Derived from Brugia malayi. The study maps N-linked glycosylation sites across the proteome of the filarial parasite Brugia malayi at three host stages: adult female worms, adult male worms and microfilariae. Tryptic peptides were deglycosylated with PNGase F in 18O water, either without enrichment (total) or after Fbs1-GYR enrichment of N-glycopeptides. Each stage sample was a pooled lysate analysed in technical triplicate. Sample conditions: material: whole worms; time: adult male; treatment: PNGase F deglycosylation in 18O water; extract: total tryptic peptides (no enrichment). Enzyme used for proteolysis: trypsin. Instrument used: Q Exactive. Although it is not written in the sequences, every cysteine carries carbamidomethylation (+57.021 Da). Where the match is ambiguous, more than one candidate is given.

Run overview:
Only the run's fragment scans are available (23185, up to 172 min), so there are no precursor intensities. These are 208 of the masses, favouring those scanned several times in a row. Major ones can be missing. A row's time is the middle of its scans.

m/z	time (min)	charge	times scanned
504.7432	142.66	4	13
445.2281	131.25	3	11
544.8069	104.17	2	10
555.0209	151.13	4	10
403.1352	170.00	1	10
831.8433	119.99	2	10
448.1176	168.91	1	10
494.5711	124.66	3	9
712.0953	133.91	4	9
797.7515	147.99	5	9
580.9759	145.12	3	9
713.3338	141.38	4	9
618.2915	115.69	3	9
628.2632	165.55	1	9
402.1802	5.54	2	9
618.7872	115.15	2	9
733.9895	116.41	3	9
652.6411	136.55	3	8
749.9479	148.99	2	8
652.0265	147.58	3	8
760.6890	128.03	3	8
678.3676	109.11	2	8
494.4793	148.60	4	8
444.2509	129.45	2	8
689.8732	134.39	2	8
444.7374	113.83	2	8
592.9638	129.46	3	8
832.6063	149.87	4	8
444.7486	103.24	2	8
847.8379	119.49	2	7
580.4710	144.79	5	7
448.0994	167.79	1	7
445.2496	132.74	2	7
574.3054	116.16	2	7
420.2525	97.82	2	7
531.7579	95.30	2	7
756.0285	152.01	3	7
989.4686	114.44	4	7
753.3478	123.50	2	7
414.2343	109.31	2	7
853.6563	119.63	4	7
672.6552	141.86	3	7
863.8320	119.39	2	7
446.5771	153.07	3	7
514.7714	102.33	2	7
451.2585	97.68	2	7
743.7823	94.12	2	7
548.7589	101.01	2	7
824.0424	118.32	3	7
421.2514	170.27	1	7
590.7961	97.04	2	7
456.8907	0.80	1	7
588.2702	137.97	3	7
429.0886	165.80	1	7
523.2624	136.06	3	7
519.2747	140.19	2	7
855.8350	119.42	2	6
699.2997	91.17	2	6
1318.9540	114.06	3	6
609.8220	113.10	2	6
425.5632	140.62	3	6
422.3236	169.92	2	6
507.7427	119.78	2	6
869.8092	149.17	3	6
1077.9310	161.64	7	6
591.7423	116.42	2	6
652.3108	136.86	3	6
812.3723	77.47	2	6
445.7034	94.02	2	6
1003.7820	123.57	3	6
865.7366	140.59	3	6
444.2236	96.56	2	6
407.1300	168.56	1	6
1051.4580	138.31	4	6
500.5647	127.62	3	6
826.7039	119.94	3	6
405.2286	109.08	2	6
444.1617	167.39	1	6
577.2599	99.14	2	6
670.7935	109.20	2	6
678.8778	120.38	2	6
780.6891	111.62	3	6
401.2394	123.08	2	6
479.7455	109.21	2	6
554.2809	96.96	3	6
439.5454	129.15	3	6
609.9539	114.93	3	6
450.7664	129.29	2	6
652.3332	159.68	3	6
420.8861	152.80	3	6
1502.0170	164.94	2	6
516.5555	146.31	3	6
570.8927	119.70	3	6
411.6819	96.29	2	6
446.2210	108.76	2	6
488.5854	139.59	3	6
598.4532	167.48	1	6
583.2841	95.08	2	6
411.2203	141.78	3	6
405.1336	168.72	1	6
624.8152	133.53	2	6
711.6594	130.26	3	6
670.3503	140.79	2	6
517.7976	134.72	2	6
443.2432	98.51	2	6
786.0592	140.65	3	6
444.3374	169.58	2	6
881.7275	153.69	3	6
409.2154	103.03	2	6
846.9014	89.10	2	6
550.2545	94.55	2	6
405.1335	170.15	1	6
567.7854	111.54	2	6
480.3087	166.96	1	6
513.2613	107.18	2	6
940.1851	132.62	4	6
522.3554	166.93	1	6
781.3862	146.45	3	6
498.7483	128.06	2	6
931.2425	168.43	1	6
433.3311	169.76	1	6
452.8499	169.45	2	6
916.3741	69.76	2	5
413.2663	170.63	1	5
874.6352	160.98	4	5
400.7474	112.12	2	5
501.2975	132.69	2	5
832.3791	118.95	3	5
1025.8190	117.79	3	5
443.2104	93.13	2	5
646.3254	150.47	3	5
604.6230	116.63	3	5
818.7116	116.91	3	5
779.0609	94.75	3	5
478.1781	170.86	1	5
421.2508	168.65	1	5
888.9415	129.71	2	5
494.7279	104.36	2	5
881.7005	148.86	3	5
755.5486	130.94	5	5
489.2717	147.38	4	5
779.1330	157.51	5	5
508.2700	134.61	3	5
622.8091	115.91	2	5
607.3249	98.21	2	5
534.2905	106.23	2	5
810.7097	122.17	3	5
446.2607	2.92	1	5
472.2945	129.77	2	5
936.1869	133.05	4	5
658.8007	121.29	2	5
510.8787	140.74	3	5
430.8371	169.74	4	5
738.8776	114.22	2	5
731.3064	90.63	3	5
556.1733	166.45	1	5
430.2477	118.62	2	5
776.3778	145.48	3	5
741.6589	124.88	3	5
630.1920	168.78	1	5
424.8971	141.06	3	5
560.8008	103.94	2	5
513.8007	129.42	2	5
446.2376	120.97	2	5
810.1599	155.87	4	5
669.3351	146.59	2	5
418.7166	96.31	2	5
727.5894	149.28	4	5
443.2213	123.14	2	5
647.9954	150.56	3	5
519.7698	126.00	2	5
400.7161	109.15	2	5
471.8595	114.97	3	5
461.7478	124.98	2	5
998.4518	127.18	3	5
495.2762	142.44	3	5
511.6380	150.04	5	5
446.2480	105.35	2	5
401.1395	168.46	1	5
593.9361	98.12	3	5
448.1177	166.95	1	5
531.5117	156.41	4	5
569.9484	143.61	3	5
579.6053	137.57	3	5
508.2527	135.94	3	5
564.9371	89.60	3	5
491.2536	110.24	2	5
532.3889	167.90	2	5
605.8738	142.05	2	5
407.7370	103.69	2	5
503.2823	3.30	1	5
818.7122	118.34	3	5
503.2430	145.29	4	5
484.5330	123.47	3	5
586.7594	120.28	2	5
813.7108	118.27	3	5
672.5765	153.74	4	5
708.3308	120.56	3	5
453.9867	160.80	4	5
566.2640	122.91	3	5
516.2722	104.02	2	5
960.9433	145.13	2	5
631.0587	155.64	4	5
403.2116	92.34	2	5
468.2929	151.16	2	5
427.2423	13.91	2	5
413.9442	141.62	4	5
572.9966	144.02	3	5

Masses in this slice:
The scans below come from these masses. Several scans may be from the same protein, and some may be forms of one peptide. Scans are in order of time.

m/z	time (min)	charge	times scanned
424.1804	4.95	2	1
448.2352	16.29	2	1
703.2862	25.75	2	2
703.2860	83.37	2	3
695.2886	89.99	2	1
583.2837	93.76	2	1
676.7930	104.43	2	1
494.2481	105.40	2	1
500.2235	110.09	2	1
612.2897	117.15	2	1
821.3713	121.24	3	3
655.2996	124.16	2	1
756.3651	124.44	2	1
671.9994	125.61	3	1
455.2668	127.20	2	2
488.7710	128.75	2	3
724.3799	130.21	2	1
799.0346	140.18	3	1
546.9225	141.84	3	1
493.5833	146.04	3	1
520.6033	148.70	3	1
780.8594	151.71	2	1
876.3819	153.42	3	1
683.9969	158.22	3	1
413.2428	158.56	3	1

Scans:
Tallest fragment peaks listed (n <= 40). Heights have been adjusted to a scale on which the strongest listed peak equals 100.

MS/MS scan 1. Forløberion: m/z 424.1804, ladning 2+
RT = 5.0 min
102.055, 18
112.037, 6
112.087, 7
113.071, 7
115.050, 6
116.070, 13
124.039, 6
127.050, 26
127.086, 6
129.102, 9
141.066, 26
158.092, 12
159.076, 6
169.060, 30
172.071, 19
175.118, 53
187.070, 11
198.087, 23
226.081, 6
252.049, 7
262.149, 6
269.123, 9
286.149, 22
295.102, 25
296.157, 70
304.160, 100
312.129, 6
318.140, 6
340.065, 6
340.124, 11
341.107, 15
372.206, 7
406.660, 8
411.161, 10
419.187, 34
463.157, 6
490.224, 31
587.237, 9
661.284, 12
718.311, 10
Sequences that fit:
#1 EGGNADER - 0.99
Protein: CG4686-PA, putative (Bm7265, A0A4E9EYG2)
Peak identities: y2 (304.160), y1 (175.118), y3 (419.187), y4 (490.224), b2-H2O (169.060), y2-H2O (286.149), GN internal (172.071), a1 (102.055), b4-NH3 (341.107), y6 (661.284), y1-NH3 (158.092), b4-H2O (340.124), b2 (187.070), b5-H2O (411.161), y7 (718.311), y5-NH3 (587.237), immonium R-NH3 (112.087), b3-H2O (226.081), a2 (159.076), GG internal (115.050)

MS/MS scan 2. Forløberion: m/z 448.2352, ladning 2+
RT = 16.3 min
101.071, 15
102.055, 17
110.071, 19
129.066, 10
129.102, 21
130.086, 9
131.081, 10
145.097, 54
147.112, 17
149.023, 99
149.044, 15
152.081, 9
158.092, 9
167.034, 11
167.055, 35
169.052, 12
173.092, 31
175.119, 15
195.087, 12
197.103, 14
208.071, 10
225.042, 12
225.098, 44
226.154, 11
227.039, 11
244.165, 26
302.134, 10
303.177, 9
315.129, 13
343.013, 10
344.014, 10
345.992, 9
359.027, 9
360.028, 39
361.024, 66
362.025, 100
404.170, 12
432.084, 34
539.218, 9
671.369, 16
Sequences that fit:
#1 SHGEQLPK - 0.99
Protein: Cytochrome b-c1 complex subunit 7 (Bm496, A0A4E9F114)
Peak identities: b2 (225.098), y2 (244.165), y1-H2O (129.102), immonium H (110.071), y1 (147.112), immonium E (102.055), y6 (671.369), immonium Q (101.071), a2 (197.103), y2-H2O (226.154), b5 (539.218), y1-NH3 (130.086)

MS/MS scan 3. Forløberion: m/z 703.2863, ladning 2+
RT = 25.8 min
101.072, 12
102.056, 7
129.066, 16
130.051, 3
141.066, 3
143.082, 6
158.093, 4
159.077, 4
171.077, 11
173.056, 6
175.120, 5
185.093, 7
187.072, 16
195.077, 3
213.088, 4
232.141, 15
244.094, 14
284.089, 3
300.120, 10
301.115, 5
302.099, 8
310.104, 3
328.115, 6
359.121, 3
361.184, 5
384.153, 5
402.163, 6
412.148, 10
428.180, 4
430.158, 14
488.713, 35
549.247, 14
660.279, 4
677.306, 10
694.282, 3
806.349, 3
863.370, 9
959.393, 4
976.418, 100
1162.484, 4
Sequences that fit:
#1 GADGEP(+15.99)GEQGMEGR - 0.99
Protein: Bm9021 (Bm1_13015, A0A0J9XNX4)
Peak identities: y9 (976.418), y9^2+ (488.713), b2 (129.066), AD internal (187.072), y2 (232.141), b5 (430.158), y5 (549.247), b3 (244.094), a2 (101.072), P(+15.99)G internal (171.077), GEP(+15.99) internal (300.120), y6 (677.306), b5-H2O (412.148), y8 (863.370), DGE internal (302.099), immonium E (102.056), a5 (402.163), DG internal (173.056), P(+15.99)G-CO internal (143.082), y3 (361.184), y1 (175.120), b4 (301.115), y6-NH3 (660.279), y1-NH3 (158.093), P(+15.99)GEQ internal (428.180), AD-CO internal (159.077), y11 (1162.484), y9-NH3 (959.393), y7 (806.349), precursor-H2O^2+ (694.282), DGE-H2O internal (284.089)

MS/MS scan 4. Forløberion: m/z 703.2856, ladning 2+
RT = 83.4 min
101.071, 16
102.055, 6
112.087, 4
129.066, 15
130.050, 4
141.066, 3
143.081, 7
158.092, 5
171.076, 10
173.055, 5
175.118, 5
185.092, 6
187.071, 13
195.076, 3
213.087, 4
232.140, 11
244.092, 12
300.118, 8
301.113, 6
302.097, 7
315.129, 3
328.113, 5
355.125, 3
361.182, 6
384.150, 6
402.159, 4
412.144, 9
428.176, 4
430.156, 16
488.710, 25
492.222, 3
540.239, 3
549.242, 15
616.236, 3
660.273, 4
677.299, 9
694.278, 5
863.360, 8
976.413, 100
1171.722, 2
Same precursor as scan 3, but 58 min later. Recurring here: that scan's y1, y2, y3, y5, y6, y8, y9 and y9^2+.
Sequences that fit:
#1 GADGEP(+15.99)GEQGMEGR - 0.99
Protein: Bm9021 (Bm1_13015, A0A0J9XNX4)
Peak identities: y9 (976.413), y9^2+ (488.710), a2 (101.071), b5 (430.156), b2 (129.066), y5 (549.242), AD internal (187.071), b3 (244.092), y2 (232.140), P(+15.99)G internal (171.076), b5-H2O (412.144), y6 (677.299), GEP(+15.99) internal (300.118), y8 (863.360), DGE internal (302.097), P(+15.99)G-CO internal (143.081), b4 (301.113), immonium E (102.055), y3 (361.182), DG internal (173.055), y1 (175.118), precursor-H2O^2+ (694.278), y1-NH3 (158.092), a5 (402.159), P(+15.99)GEQ internal (428.176), y6-NH3 (660.273), immonium R-NH3 (112.087), GEQ internal (315.129), y4 (492.222), P(+15.99)GEQGM internal (616.236)

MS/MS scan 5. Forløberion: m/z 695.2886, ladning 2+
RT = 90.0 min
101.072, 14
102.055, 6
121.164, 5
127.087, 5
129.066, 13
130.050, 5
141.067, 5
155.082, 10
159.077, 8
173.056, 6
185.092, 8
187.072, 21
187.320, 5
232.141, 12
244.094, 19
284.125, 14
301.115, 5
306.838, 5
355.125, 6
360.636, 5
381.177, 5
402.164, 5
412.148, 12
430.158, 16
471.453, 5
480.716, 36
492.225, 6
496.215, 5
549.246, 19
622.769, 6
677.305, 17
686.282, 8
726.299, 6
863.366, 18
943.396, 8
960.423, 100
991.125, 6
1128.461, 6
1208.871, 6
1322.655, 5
Compared with scan 4, this peptide measures about 15.99 Da lighter. Shared peaks include that scan's b3, b4, b5, y2, y4, y5, y6 and y8. Shifted by that mass, divided by the ion's charge: that scan's y9 to 960.423, y9^2+ to 480.716.
Sequences that fit:
#1 GADGEPGEQGMEGR - 0.99
Protein: Bm9021 (Bm1_13015, A0A0J9XNX4)
Peak identities: y9 (960.423), y9^2+ (480.716), AD internal (187.072), y5 (549.246), b3 (244.094), y8 (863.366), y6 (677.305), b5 (430.158), a2 (101.072), GEP internal (284.125), b2 (129.066), y2 (232.141), b5-H2O (412.148), PG internal (155.082), precursor-H2O^2+ (686.282), y9-NH3 (943.396), AD-CO internal (159.077), DG internal (173.056), y4 (492.225), immonium E (102.055), a5 (402.164), b4 (301.115), PG-CO internal (127.087)

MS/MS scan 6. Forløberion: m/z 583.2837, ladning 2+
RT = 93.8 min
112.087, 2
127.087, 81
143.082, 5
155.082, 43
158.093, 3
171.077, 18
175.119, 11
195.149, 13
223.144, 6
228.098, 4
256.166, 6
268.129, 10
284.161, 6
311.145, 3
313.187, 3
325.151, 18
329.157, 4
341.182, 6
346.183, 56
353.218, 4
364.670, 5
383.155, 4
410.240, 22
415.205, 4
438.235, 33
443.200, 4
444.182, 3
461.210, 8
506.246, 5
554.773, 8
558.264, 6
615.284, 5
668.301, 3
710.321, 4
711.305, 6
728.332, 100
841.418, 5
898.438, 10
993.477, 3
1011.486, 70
Sequences that fit:
#1 GPP(+15.99)GLP(+15.99)GPDGNR - 0.90
Protein: Bm9021 (Bm1_13015, A0A0J9XNX4)
Peak identities: y7 (728.332), a2 (127.087), y10 (1011.486), y3 (346.183), b2 (155.082), b5 (438.235), a5 (410.240), P(+15.99)G internal (171.077), b4 (325.151), y1 (175.119), y9 (898.438), b3 (268.129), y11^2+ (554.773), y4 (461.210), GLP(+15.99)G internal (341.182), y7-NH3 (711.305), y5 (558.264), P(+15.99)GL internal (284.161), y7^2+ (364.670), y6 (615.284), P(+15.99)G-CO internal (143.082), y10^2+ (506.246), y8 (841.418), y4-H2O (443.200), y7-H2O (710.321), y3-NH3 (329.157), P(+15.99)GPD internal (383.155), y4-NH3 (444.182), y1-NH3 (158.093), y10-H2O (993.477), immonium R-NH3 (112.087)

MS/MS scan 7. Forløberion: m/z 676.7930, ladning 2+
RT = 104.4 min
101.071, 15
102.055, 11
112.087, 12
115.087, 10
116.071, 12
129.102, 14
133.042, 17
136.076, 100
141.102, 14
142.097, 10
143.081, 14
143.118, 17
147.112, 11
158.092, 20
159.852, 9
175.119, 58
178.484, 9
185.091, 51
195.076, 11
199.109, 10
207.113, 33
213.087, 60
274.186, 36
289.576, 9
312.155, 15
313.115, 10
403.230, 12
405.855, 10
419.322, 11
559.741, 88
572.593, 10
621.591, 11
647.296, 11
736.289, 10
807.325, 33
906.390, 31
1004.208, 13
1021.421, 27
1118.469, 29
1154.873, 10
Sequences that fit:
#1 YAPDVCEDEVR - 0.99
Protein: glutamate dehydrogenase [NAD(P)(+)] (bma-gdh-1.1, A0A0K0JSW1)
Peak identities: immonium Y (136.076), y9^2+ (559.741), PD internal (213.087), y1 (175.119), PD-CO internal (185.091), y2 (274.186), y6 (807.325), a2 (207.113), y7 (906.390), y9 (1118.469), y8 (1021.421), y1-NH3 (158.092), immonium C(cam) (133.042), PDV internal (312.155), immonium R-NH3 (112.087), y3 (403.230), immonium E (102.055), y5 (647.296)

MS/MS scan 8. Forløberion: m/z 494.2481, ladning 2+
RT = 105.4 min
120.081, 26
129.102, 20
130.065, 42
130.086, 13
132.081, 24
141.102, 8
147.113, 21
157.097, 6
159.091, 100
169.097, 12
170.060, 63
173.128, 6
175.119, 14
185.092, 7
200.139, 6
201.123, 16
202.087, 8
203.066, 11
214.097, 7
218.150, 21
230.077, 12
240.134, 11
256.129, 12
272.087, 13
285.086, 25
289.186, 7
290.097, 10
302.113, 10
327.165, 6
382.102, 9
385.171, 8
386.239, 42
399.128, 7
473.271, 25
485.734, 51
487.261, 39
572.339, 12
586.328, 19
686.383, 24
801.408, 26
Sequences that fit:
#1 WDNVSPAAK - 0.99
Protein: Cytochrome b-c1 complex subunit 7 (Bm496, A0A4E9F114)
Peak identities: immonium W (159.091), precursor-NH3^2+ (485.734), y4 (386.239), y8 (801.408), y5 (473.271), y7 (686.383), y2 (218.150), y1 (147.113), y1-H2O (129.102), y2-NH3 (201.123), y1-NH3 (130.086), PA internal (169.097), DN internal (230.077), SPA internal (256.129), y6 (572.339), PAA internal (240.134), b2 (302.113), PA-CO internal (141.102), b3-NH3 (399.128), SP internal (185.092), y3 (289.186), SPAA internal (327.165), y2-H2O (200.139), SP-CO internal (157.097)

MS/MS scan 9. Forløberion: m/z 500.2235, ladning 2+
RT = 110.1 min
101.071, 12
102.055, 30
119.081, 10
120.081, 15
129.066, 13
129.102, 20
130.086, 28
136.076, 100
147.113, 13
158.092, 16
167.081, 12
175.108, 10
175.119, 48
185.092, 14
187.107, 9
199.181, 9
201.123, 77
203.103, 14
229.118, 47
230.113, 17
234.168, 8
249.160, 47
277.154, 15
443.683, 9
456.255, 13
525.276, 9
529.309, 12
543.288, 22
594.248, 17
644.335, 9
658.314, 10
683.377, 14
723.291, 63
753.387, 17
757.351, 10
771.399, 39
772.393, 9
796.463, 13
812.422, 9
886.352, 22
Sequences that fit:
#1 LYEMQCR - 0.95
Protein: Beta-hexosaminidase (Bma-hex-1, A0A4E9EV86)
Peak identities: immonium Y (136.076), y5 (723.291), y1 (175.119), a2 (249.160), immonium E (102.055), y6 (886.352), y4 (594.248), y1-NH3 (158.092), b2 (277.154), immonium Q (101.071), y6^2+ (443.683)

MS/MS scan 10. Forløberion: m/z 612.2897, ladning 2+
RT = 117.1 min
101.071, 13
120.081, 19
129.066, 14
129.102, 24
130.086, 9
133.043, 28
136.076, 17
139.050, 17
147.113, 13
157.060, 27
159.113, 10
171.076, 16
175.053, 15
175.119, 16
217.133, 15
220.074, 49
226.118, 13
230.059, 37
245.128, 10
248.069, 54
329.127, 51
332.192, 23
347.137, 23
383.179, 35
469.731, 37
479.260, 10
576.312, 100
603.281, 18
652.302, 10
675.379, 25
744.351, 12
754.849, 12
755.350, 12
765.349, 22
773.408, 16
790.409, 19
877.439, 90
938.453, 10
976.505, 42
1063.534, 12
Sequences that fit:
#1 CSVSDVPFGGAK - 0.99
Protein: glutamate dehydrogenase [NAD(P)(+)] (bma-gdh-1.1, A0A0K0JSW1)
Peak identities: y6 (576.312), y9 (877.439), b2 (248.069), b3-H2O (329.127), a2 (220.074), y10 (976.505), b2-H2O (230.059), a1 (133.043), y7 (675.379), y1-H2O (129.102), y4 (332.192), b3 (347.137), y8 (790.409), immonium F (120.081), precursor-H2O^2+ (603.281), PF-CO internal (217.133), GA internal (129.066), y1 (147.113), GA-CO internal (101.071), y11 (1063.534), PF internal (245.128), y5 (479.260), y1-NH3 (130.086)

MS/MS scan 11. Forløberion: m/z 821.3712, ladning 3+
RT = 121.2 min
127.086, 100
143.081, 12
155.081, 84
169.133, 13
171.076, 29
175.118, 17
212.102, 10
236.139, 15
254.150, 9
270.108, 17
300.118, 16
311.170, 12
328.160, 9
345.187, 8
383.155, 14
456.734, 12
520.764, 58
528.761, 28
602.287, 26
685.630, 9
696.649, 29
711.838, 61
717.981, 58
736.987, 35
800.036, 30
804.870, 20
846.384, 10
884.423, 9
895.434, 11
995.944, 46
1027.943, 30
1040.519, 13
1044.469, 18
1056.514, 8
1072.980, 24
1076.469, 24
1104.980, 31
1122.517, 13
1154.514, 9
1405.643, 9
Sequences that fit:
#1 GPVGPP(+15.99)GEM(+15.99)GEP(+15.99)GPDGAPGRP(+15.99)GSP(+15.99)GR - 0.35
Protein: Bm9021 (Bm1_13015, A0A0J9XNX4), if the peptide is right
Peak identities: a2 (127.086), b2 (155.081), y15^2+ (711.838), y11^2+ (520.764), y21-CH4SO^2+ (995.944), y23^3+ (736.987), y23^2+ (1104.980), precursor-CH4SO^3+ (800.036), y21^2+ (1027.943), P(+15.99)G internal (171.076), y6 (602.287), y23-CH4SO^2+ (1072.980), y22^2+ (1076.469), y17^2+ (804.870), y22-CH4SO^2+ (1044.469), GPD internal (270.108), y1 (175.118), P(+15.99)GE internal (300.118), b3-H2O (236.139), P(+15.99)GPD internal (383.155), y24-CH4SO^2+ (1122.517), y11 (1040.519), b4 (311.170), P(+15.99)G-CO internal (143.081), y9^2+ (456.734), y9-NH3 (895.434), y3-NH3 (328.160), y24^2+ (1154.514), b3 (254.150), y15-NH3 (1405.643), y3 (345.187)

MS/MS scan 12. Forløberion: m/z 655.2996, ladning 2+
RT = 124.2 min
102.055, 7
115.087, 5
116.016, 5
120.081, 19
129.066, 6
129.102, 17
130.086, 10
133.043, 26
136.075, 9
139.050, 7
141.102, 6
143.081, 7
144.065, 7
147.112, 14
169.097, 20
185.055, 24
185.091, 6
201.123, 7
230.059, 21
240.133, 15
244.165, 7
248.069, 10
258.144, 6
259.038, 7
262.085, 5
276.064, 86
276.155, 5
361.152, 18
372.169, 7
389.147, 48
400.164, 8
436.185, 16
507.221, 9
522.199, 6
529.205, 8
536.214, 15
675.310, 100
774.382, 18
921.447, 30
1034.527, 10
Sequences that fit:
#1 CDIFVPAACEK - 0.99
Protein: glutamate dehydrogenase [NAD(P)(+)] (bma-gdh-1.1, A0A0K0JSW1)
Peak identities: y6 (675.310), b2 (276.064), b3 (389.147), y8 (921.447), a1 (133.043), PA internal (169.097), immonium F (120.081), a3 (361.152), y7 (774.382), y1-H2O (129.102), y3 (436.185), b4 (536.214), PAA internal (240.133), y1 (147.112), y1-NH3 (130.086), y9 (1034.527), a2 (248.069), y4 (507.221), PAAC internal (400.164), PAACE internal (529.205), immonium E (102.055), AA internal (143.081), PA-CO internal (141.102), y2-H2O (258.144), y2 (276.155), AA-CO internal (115.087)

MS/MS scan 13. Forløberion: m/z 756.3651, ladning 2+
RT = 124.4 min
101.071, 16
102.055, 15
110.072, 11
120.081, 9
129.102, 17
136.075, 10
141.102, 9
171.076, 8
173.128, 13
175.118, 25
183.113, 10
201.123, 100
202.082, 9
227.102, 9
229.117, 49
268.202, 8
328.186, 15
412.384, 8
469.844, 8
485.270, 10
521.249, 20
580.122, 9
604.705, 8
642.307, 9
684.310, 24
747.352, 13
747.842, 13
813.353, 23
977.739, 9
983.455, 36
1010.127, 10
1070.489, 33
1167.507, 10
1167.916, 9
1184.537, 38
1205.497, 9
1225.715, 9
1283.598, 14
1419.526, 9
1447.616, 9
Sequences that fit:
#1 DIVNSGLEYSMQR - 0.99
Protein: glutamate dehydrogenase [NAD(P)(+)] (bma-gdh-1.1, A0A0K0JSW1)
Peak identities: a2 (201.123), b2 (229.117), y10 (1184.537), y8 (983.455), y9 (1070.489), y1 (175.118), y5 (684.310), y6 (813.353), y4 (521.249), immonium Q (101.071), immonium E (102.055), b3 (328.186), y11 (1283.598), precursor-NH3^2+ (747.842), precursor-H2O^2+ (747.352), y10-NH3 (1167.507), immonium Y (136.075), y11^2+ (642.307), NS internal (202.082)

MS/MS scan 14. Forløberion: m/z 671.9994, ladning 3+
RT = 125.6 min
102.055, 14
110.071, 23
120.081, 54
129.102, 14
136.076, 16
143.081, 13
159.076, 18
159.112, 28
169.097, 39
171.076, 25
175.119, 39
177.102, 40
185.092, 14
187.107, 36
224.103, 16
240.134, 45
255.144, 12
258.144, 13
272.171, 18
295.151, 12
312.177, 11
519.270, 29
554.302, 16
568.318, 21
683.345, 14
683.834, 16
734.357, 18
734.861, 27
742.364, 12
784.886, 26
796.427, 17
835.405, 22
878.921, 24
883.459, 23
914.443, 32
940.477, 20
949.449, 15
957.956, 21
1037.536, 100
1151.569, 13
Sequences that fit:
#1 VSASTTTNTNPGSLEEIHR - 0.99
Protein: BMA-TOMM-40 (bma-tomm-40, A0A0K0J5D0)
Peak identities: y9 (1037.536), b3-H2O (240.134), y1 (175.119), b2-H2O (169.097), b2 (187.107), y17^2+ (914.443), y9^2+ (519.270), a2 (159.112), y13^2+ isotope (734.861), y14^2+ (784.886), y16^2+ (878.921), immonium H (110.071), y7 (883.459), y15^2+ (835.405), y18^2+ (957.956), y8 (940.477), y13^2+ (734.357), SA internal (159.076), y6 (796.427), y4 (554.302), y12^2+ (683.834), y18-NH3^2+ (949.449), y5 (683.345), immonium E (102.055), b3 (258.144), y10 (1151.569), y2-NH3 (295.151), y2 (312.177)

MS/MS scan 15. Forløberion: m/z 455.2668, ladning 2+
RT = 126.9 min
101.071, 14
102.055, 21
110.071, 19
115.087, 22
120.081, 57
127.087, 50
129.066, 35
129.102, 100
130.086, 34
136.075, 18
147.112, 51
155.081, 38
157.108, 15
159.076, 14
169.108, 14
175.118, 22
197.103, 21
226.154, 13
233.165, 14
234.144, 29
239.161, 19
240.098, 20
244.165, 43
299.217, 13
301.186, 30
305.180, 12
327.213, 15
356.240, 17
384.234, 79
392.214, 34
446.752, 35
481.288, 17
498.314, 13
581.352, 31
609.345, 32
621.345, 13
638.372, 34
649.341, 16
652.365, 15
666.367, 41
Sequences that fit:
#1 RGIGPQGPK - 0.99
Protein: Bm9021 (Bm1_13015, A0A0J9XNX4)
Peak identities: y1-H2O (129.102), b4 (384.234), y1 (147.112), y2 (244.165), b7 (666.367), precursor-NH3^2+ (446.752), y1-NH3 (130.086), a7 (638.372), b6 (609.345), a6 (581.352), y3 (301.186), b2-NH3 (197.103), b5 (481.288), a4 (356.240), b7-NH3 (649.341), b3 (327.213), immonium Q (101.071), y2-H2O (226.154), a3 (299.217), b6^2+ (305.180)

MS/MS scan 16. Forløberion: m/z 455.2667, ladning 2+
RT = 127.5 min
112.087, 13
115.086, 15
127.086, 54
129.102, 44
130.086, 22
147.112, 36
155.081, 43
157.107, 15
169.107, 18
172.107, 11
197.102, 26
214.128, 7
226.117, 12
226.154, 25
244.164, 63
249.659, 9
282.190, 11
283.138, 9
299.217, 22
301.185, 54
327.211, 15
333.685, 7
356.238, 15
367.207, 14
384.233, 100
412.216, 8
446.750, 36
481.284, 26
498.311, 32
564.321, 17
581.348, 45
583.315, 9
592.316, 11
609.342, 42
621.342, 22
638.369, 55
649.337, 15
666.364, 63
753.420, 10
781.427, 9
Same precursor as scan 15. Recurring here: that scan's b3, b4, b5, b6, b7, y1, y2 and y3.
Sequences that fit:
#1 RGIGPQGPK - 0.99
Protein: Bm9021 (Bm1_13015, A0A0J9XNX4)
Peak identities: b4 (384.233), y2 (244.164), b7 (666.364), a7 (638.369), y3 (301.185), GP-CO internal (127.086), a6 (581.348), y1-H2O (129.102), GP internal (155.081), b6 (609.342), y1 (147.112), precursor-NH3^2+ (446.750), b2-NH3 (197.102), b5 (481.284), y2-H2O (226.154), a3 (299.217), y1-NH3 (130.086), a4 (356.238), b7-NH3 (649.337), b3 (327.211), b4-NH3 (367.207), immonium R-NH3 (112.087), PQ internal (226.117), b6-NH3 (592.316), y8 (753.420), y6 (583.315), GPQ internal (283.138), y4-NH3 (412.216), b7^2+ (333.685), b2 (214.128)

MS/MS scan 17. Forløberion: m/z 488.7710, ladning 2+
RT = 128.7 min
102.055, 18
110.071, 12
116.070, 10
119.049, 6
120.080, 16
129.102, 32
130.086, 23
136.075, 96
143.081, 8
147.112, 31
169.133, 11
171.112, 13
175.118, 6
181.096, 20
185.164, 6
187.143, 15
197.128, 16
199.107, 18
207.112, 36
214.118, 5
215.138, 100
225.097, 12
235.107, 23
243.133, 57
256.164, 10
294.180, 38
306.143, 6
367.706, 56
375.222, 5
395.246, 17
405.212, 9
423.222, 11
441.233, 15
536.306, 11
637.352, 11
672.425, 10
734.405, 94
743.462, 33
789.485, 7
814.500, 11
Sequences that fit:
#1 IEPTLEFK - 0.99
Protein: glutamate dehydrogenase [NAD(P)(+)] (bma-gdh-1.1, A0A0K0JSW1)
Peak identities: a2 (215.138), y6 (734.405), b2 (243.133), y6^2+ (367.706), y2 (294.180), y1-H2O (129.102), y1 (147.112), y1-NH3 (130.086), PT-H2O internal (181.096), PT internal (199.107), immonium E (102.055), immonium F (120.080), b4 (441.233), PT-CO internal (171.112), y5 (637.352), y3 (423.222), y4 (536.306), y3-H2O (405.212)
Another precursor seems to contribute: YAAALLVEK/2 at m/z 489.29, with b2 (235.107), b3 (306.143), y3 (375.222), y6 (672.425), y7 (743.462), y8 (814.500)

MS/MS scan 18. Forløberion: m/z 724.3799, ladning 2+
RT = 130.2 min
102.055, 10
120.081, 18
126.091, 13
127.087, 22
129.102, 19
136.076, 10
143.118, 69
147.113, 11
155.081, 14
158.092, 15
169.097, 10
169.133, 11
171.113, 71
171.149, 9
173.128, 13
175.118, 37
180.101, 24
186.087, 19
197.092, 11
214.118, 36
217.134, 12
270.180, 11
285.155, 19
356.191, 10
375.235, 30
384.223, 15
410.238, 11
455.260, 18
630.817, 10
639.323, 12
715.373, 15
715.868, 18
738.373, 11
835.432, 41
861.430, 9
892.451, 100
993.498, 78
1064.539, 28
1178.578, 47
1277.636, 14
Sequences that fit:
#1 AVVNATGPFTDSIR - 0.99
Protein: Glycerol-3-phosphate dehydrogenase (Bm6013, A0A4E9FJV0)
Peak identities: y8 (892.451), y9 (993.498), b2 (171.113), a2 (143.118), y11 (1178.578), y7 (835.432), y1 (175.118), VN internal (214.118), y3 (375.235), y10 (1064.539), GP-CO internal (127.087), VNA internal (285.155), NA internal (186.087), b5 (455.260), immonium F (120.081), precursor-NH3^2+ (715.868), precursor-H2O^2+ (715.373), b4 (384.223), y1-NH3 (158.092), y12 (1277.636), GP internal (155.081), y12^2+ (639.323), b3 (270.180), y6 (738.373), y12-NH3^2+ (630.817)

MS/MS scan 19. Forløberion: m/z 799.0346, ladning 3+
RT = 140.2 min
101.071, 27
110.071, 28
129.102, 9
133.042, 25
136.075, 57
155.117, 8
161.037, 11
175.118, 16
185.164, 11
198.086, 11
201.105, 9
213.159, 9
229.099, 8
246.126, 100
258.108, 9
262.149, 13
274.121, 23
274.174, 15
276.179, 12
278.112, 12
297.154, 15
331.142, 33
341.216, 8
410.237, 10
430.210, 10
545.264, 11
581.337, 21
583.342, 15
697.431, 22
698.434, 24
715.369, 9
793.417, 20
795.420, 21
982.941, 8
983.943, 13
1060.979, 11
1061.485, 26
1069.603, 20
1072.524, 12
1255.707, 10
Sequences that fit:
#1 CIGVQEYNCSIYNPDGIHPR selected as M+3 - 0.60
Protein: glutamate dehydrogenase [NAD(P)(+)] (bma-gdh-1.1, A0A0K0JSW1), if the peptide is right
Peak identities: a2 (246.126), immonium Y (136.075), b3 (331.142), immonium H (110.071), immonium Q (101.071), a1 (133.042), b2 (274.121), y1 (175.118), YN internal (278.112), b4 (430.210), QE internal (258.108)

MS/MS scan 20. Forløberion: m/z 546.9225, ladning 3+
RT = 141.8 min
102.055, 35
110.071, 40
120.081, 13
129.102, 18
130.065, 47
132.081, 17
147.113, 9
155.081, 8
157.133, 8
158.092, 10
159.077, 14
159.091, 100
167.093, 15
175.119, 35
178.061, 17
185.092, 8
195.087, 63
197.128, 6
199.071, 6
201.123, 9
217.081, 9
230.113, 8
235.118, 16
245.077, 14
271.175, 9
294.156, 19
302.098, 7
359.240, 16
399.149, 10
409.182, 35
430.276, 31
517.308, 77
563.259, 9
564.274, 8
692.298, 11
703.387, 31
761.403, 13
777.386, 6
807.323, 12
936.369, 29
Sequences that fit:
#1 GHVDPGEDEWSAALR - 0.99
Protein: Bis(5'-nucleosyl)-tetraphosphatase [asymmetrical] (bma-ndx-4, A0A0K0JN15)
Peak identities: immonium W (159.091), y5 (517.308), b2 (195.087), immonium H (110.071), b4 (409.182), immonium E (102.055), y1 (175.119), y6 (703.387), y4 (430.276), b9 (936.369), b3 (294.156), y3 (359.240), a2 (167.093), SA internal (159.077), ED internal (245.077), b8 (807.323), b7 (692.298), y1-NH3 (158.092), DPGE internal (399.149), y2-NH3 (271.175), b6 (563.259), ED-CO internal (217.081), SAA internal (230.113), PG internal (155.081), GED internal (302.098)

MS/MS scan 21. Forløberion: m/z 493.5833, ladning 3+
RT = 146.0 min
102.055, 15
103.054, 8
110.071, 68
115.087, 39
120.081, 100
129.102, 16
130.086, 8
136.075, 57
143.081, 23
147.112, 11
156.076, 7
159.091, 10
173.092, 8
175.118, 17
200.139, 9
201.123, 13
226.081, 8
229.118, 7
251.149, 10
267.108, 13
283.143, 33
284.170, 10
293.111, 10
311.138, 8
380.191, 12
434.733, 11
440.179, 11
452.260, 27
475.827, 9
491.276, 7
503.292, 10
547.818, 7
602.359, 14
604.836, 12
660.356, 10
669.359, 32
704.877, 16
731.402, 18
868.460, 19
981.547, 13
Sequences that fit:
#1 FYEVIM(+15.99)IDPAHK - 0.90
Protein: Ribosomal protein L15 (bma-rpl-15, A0A0J9Y8G1)
Peak identities: immonium F (120.081), immonium H (110.071), immonium Y (136.075), a2 (283.143), y4 (452.260), y1-H2O (129.102), immonium E (102.055), EV-CO internal (201.123), y1 (147.112), b3 (440.179), YE internal (293.111), y2 (284.170), b2 (311.138), y1-NH3 (130.086), EV internal (229.118)
Another precursor seems to contribute: AAENILHEVSLQR/3 at m/z 493.94, with b2 (143.081), y1 (175.118), y4 (503.292), y5 (602.359), y6 (731.402), y7 (868.460), y8 (981.547)

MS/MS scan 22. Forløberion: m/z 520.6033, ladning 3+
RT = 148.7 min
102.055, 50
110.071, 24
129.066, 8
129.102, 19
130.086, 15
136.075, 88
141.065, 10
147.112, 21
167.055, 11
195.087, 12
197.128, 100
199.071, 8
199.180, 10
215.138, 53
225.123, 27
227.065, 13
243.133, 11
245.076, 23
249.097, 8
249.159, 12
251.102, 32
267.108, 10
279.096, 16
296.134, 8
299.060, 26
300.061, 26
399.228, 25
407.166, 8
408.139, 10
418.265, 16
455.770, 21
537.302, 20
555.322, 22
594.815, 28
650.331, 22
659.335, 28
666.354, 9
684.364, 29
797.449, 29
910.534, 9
Sequences that fit:
#1 ELEDYLIEHGTIK - 0.99
Protein: glutamate dehydrogenase [NAD(P)(+)] (bma-gdh-1.1, A0A0K0JSW1)
Peak identities: immonium Y (136.075), a2 (215.138), a1 (102.055), DY-CO internal (251.102), y7 (797.449), y6 (684.364), y10^2+ (594.815), y11^2+ (659.335), b2-H2O (225.123), y7^2+ (399.228), immonium H (110.071), ED internal (245.076), y5 (555.322), y11-H2O^2+ (650.331), y8^2+ (455.770), y1 (147.112), y9^2+ (537.302), y1-H2O (129.102), DY internal (279.096), y4 (418.265), y1-NH3 (130.086), ED-H2O internal (227.065), HG internal (195.087), b2 (243.133), EH internal (267.108), EDY internal (408.139), y8 (910.534), y6-H2O (666.354), EH-H2O internal (249.097), HGT internal (296.134)

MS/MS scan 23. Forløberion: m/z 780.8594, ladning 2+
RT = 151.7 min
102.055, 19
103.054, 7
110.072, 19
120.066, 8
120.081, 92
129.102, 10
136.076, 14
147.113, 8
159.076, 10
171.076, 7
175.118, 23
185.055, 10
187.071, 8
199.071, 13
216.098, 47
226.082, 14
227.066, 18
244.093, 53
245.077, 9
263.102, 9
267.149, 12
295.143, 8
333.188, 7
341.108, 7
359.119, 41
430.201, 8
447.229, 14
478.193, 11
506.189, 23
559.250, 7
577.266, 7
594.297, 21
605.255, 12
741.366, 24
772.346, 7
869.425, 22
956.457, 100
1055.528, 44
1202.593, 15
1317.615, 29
Sequences that fit:
#1 NEDFVSQFFNSAR - 0.99
Protein: BMA-UBXN-2 (Bma-ubxn-2, A0A4E9EWT2)
Peak identities: y8 (956.457), immonium F (120.081), b2 (244.093), a2 (216.098), y9 (1055.528), b3 (359.119), y11 (1317.615), y6 (741.366), b4 (506.189), y1 (175.118), y7 (869.425), y5 (594.297), immonium E (102.055), b2-NH3 (227.066), y10 (1202.593), y4 (447.229), b2-H2O (226.082), FF-CO internal (267.149), b5 (605.255), a4 (478.193), SA internal (159.076), DF internal (263.102), ED internal (245.077), y4-NH3 (430.201), FF internal (295.143), y3 (333.188), b3-H2O (341.108), precursor-NH3^2+ (772.346)

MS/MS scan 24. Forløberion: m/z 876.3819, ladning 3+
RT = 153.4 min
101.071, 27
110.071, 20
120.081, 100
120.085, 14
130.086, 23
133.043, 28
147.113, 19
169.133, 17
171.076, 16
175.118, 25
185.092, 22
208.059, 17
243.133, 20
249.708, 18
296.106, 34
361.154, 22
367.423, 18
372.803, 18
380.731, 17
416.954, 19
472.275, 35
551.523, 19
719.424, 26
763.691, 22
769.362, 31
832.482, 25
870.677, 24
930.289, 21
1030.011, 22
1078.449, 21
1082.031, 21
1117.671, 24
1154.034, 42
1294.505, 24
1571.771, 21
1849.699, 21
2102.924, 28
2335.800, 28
Sequences that fit: unassigned

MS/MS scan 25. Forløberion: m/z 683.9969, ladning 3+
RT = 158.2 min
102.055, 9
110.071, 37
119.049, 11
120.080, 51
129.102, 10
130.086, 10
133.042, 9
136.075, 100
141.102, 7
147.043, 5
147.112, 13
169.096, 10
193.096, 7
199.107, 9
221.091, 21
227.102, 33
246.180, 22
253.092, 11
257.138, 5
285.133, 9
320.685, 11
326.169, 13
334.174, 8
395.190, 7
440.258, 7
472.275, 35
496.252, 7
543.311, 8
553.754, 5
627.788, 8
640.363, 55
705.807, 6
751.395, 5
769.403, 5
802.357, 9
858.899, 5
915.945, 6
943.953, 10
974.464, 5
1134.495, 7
Sequences that fit:
#1 YGLLFHDQCFEPAPEVK - 0.99
Protein: Cytochrome b-c1 complex subunit 7 (Bm496, A0A4E9F114)
Peak identities: immonium Y (136.075), y6 (640.363), immonium F (120.080), immonium H (110.071), y4 (472.275), EP internal (227.102), y2 (246.180), b2 (221.091), y1 (147.112), PEV internal (326.169), HD internal (253.092), y6^2+ (320.685), PA internal (169.096), y1-NH3 (130.086), y1-H2O (129.102), y16^2+ (943.953), y13^2+ (802.357), FH internal (285.133), EP-CO internal (199.107), immonium E (102.055), immonium C(cam) (133.042), y5 (543.311), b3 (334.174), EPAP internal (395.190), a2 (193.096), PA-CO internal (141.102), b9 (1134.495), b11^2+ (705.807), b8 (974.464), y14^2+ (858.899), y7 (769.403), y7-H2O (751.395), FH-CO internal (257.138)

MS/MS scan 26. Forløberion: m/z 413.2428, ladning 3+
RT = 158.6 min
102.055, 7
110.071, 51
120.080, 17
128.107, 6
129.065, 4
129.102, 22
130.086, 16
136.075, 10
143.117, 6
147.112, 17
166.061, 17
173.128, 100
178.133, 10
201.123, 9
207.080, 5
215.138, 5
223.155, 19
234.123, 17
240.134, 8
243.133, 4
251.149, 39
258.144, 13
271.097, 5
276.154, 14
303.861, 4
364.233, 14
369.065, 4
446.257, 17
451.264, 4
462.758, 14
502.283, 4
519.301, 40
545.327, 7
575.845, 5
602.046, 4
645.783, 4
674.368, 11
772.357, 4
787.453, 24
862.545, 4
Sequences that fit:
#1 SLLHLEVGLEK - 0.99
Protein: Bm6557 (bma-edc-4, A0A0H5S4G7)
Peak identities: a2 (173.128), immonium H (110.071), y9^2+ (519.301), LH internal (251.149), y7 (787.453), y1-H2O (129.102), LH-CO internal (223.155), y1 (147.112), y4 (446.257), y1-NH3 (130.086), y8^2+ (462.758), y2 (276.154), LLH internal (364.233), y2-H2O (258.144), y6 (674.368), b2 (201.123), immonium E (102.055), y5 (545.327), y10^2+ (575.845), LE-CO internal (215.138), b4 (451.264), LE internal (243.133)

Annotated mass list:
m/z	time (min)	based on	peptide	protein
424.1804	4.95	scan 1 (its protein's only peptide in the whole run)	EGGNADER	CG4686-PA, putative (A0A4E9EYG2) (rests on one peptide)
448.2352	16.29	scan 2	SHGEQLPK	Bm496
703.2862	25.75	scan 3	GADGEP(+15.99)GEQGMEGR	Bm9021 (A0A0J9XNX4)
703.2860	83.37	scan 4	GADGEP(+15.99)GEQGMEGR	Bm9021 (A0A0J9XNX4)
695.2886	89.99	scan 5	GADGEPGEQGMEGR	Bm9021 (A0A0J9XNX4)
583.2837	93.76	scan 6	GPP(+15.99)GLP(+15.99)GPDGNR	Bm9021 (A0A0J9XNX4)
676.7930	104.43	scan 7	YAPDVCEDEVR	bma-gdh-1.1
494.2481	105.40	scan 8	WDNVSPAAK	Bm496
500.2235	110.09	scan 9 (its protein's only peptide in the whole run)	LYEMQCR	Bma-hex-1 (rests on one peptide)
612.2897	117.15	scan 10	CSVSDVPFGGAK	bma-gdh-1.1
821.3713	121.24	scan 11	GPVGPP(+15.99)GEM(+15.99)GEP(+15.99)GPDGAPGRP(+15.99)GSP(+15.99)GR (only a guess)	Bm9021 (A0A0J9XNX4), if the peptide is right
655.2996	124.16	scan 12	CDIFVPAACEK	bma-gdh-1.1
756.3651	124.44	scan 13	DIVNSGLEYSMQR	bma-gdh-1.1
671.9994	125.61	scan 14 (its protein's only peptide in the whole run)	VSASTTTNTNPGSLEEIHR	bma-tomm-40 (rests on one peptide)
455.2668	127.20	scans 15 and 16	RGIGPQGPK	Bm9021 (A0A0J9XNX4)
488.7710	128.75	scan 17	IEPTLEFK	bma-gdh-1.1
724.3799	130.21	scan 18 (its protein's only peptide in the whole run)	AVVNATGPFTDSIR	Glycerol-3-phosphate dehydrogenase (A0A4E9FJV0) (rests on one peptide)
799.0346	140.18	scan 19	CIGVQEYNCSIYNPDGIHPR selected as M+3 (uncertain)	bma-gdh-1.1, if the peptide is right
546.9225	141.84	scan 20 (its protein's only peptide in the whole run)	GHVDPGEDEWSAALR	bma-ndx-4 (rests on one peptide)
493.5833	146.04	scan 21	FYEVIM(+15.99)IDPAHK	bma-rpl-15
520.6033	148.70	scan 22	ELEDYLIEHGTIK	bma-gdh-1.1
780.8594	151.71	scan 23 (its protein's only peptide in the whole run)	NEDFVSQFFNSAR	Bma-ubxn-2 (rests on one peptide)
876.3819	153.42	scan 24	unknown	-
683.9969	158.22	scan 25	YGLLFHDQCFEPAPEVK	Bm496
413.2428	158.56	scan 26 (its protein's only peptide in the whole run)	SLLHLEVGLEK	bma-edc-4 (rests on one peptide)

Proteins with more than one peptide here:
- Scans 2, 8 and 25: 3 peptides of Cytochrome b-c1 complex subunit 7 (Bm496, A0A4E9F114). These scans cover residues 21-29, 57-73 and 102-109 of its 152 residues.
- Scans 3, 4, 5, 6, 15 and 16: 3 peptides of Bm9021 (Bm1_13015, A0A0J9XNX4). These scans cover residues 208-216 and 223-248 of its 291 residues. Scan 11 may belong here too.
- Scans 7, 10, 12, 13, 17 and 22: 6 peptides of glutamate dehydrogenase [NAD(P)(+)] (bma-gdh-1.1, A0A0K0JSW1). These scans cover residues 137-147, 157-168, 332-344, 363-373, 472-479 and 489-501 of its 543 residues. Scan 19 may belong here too.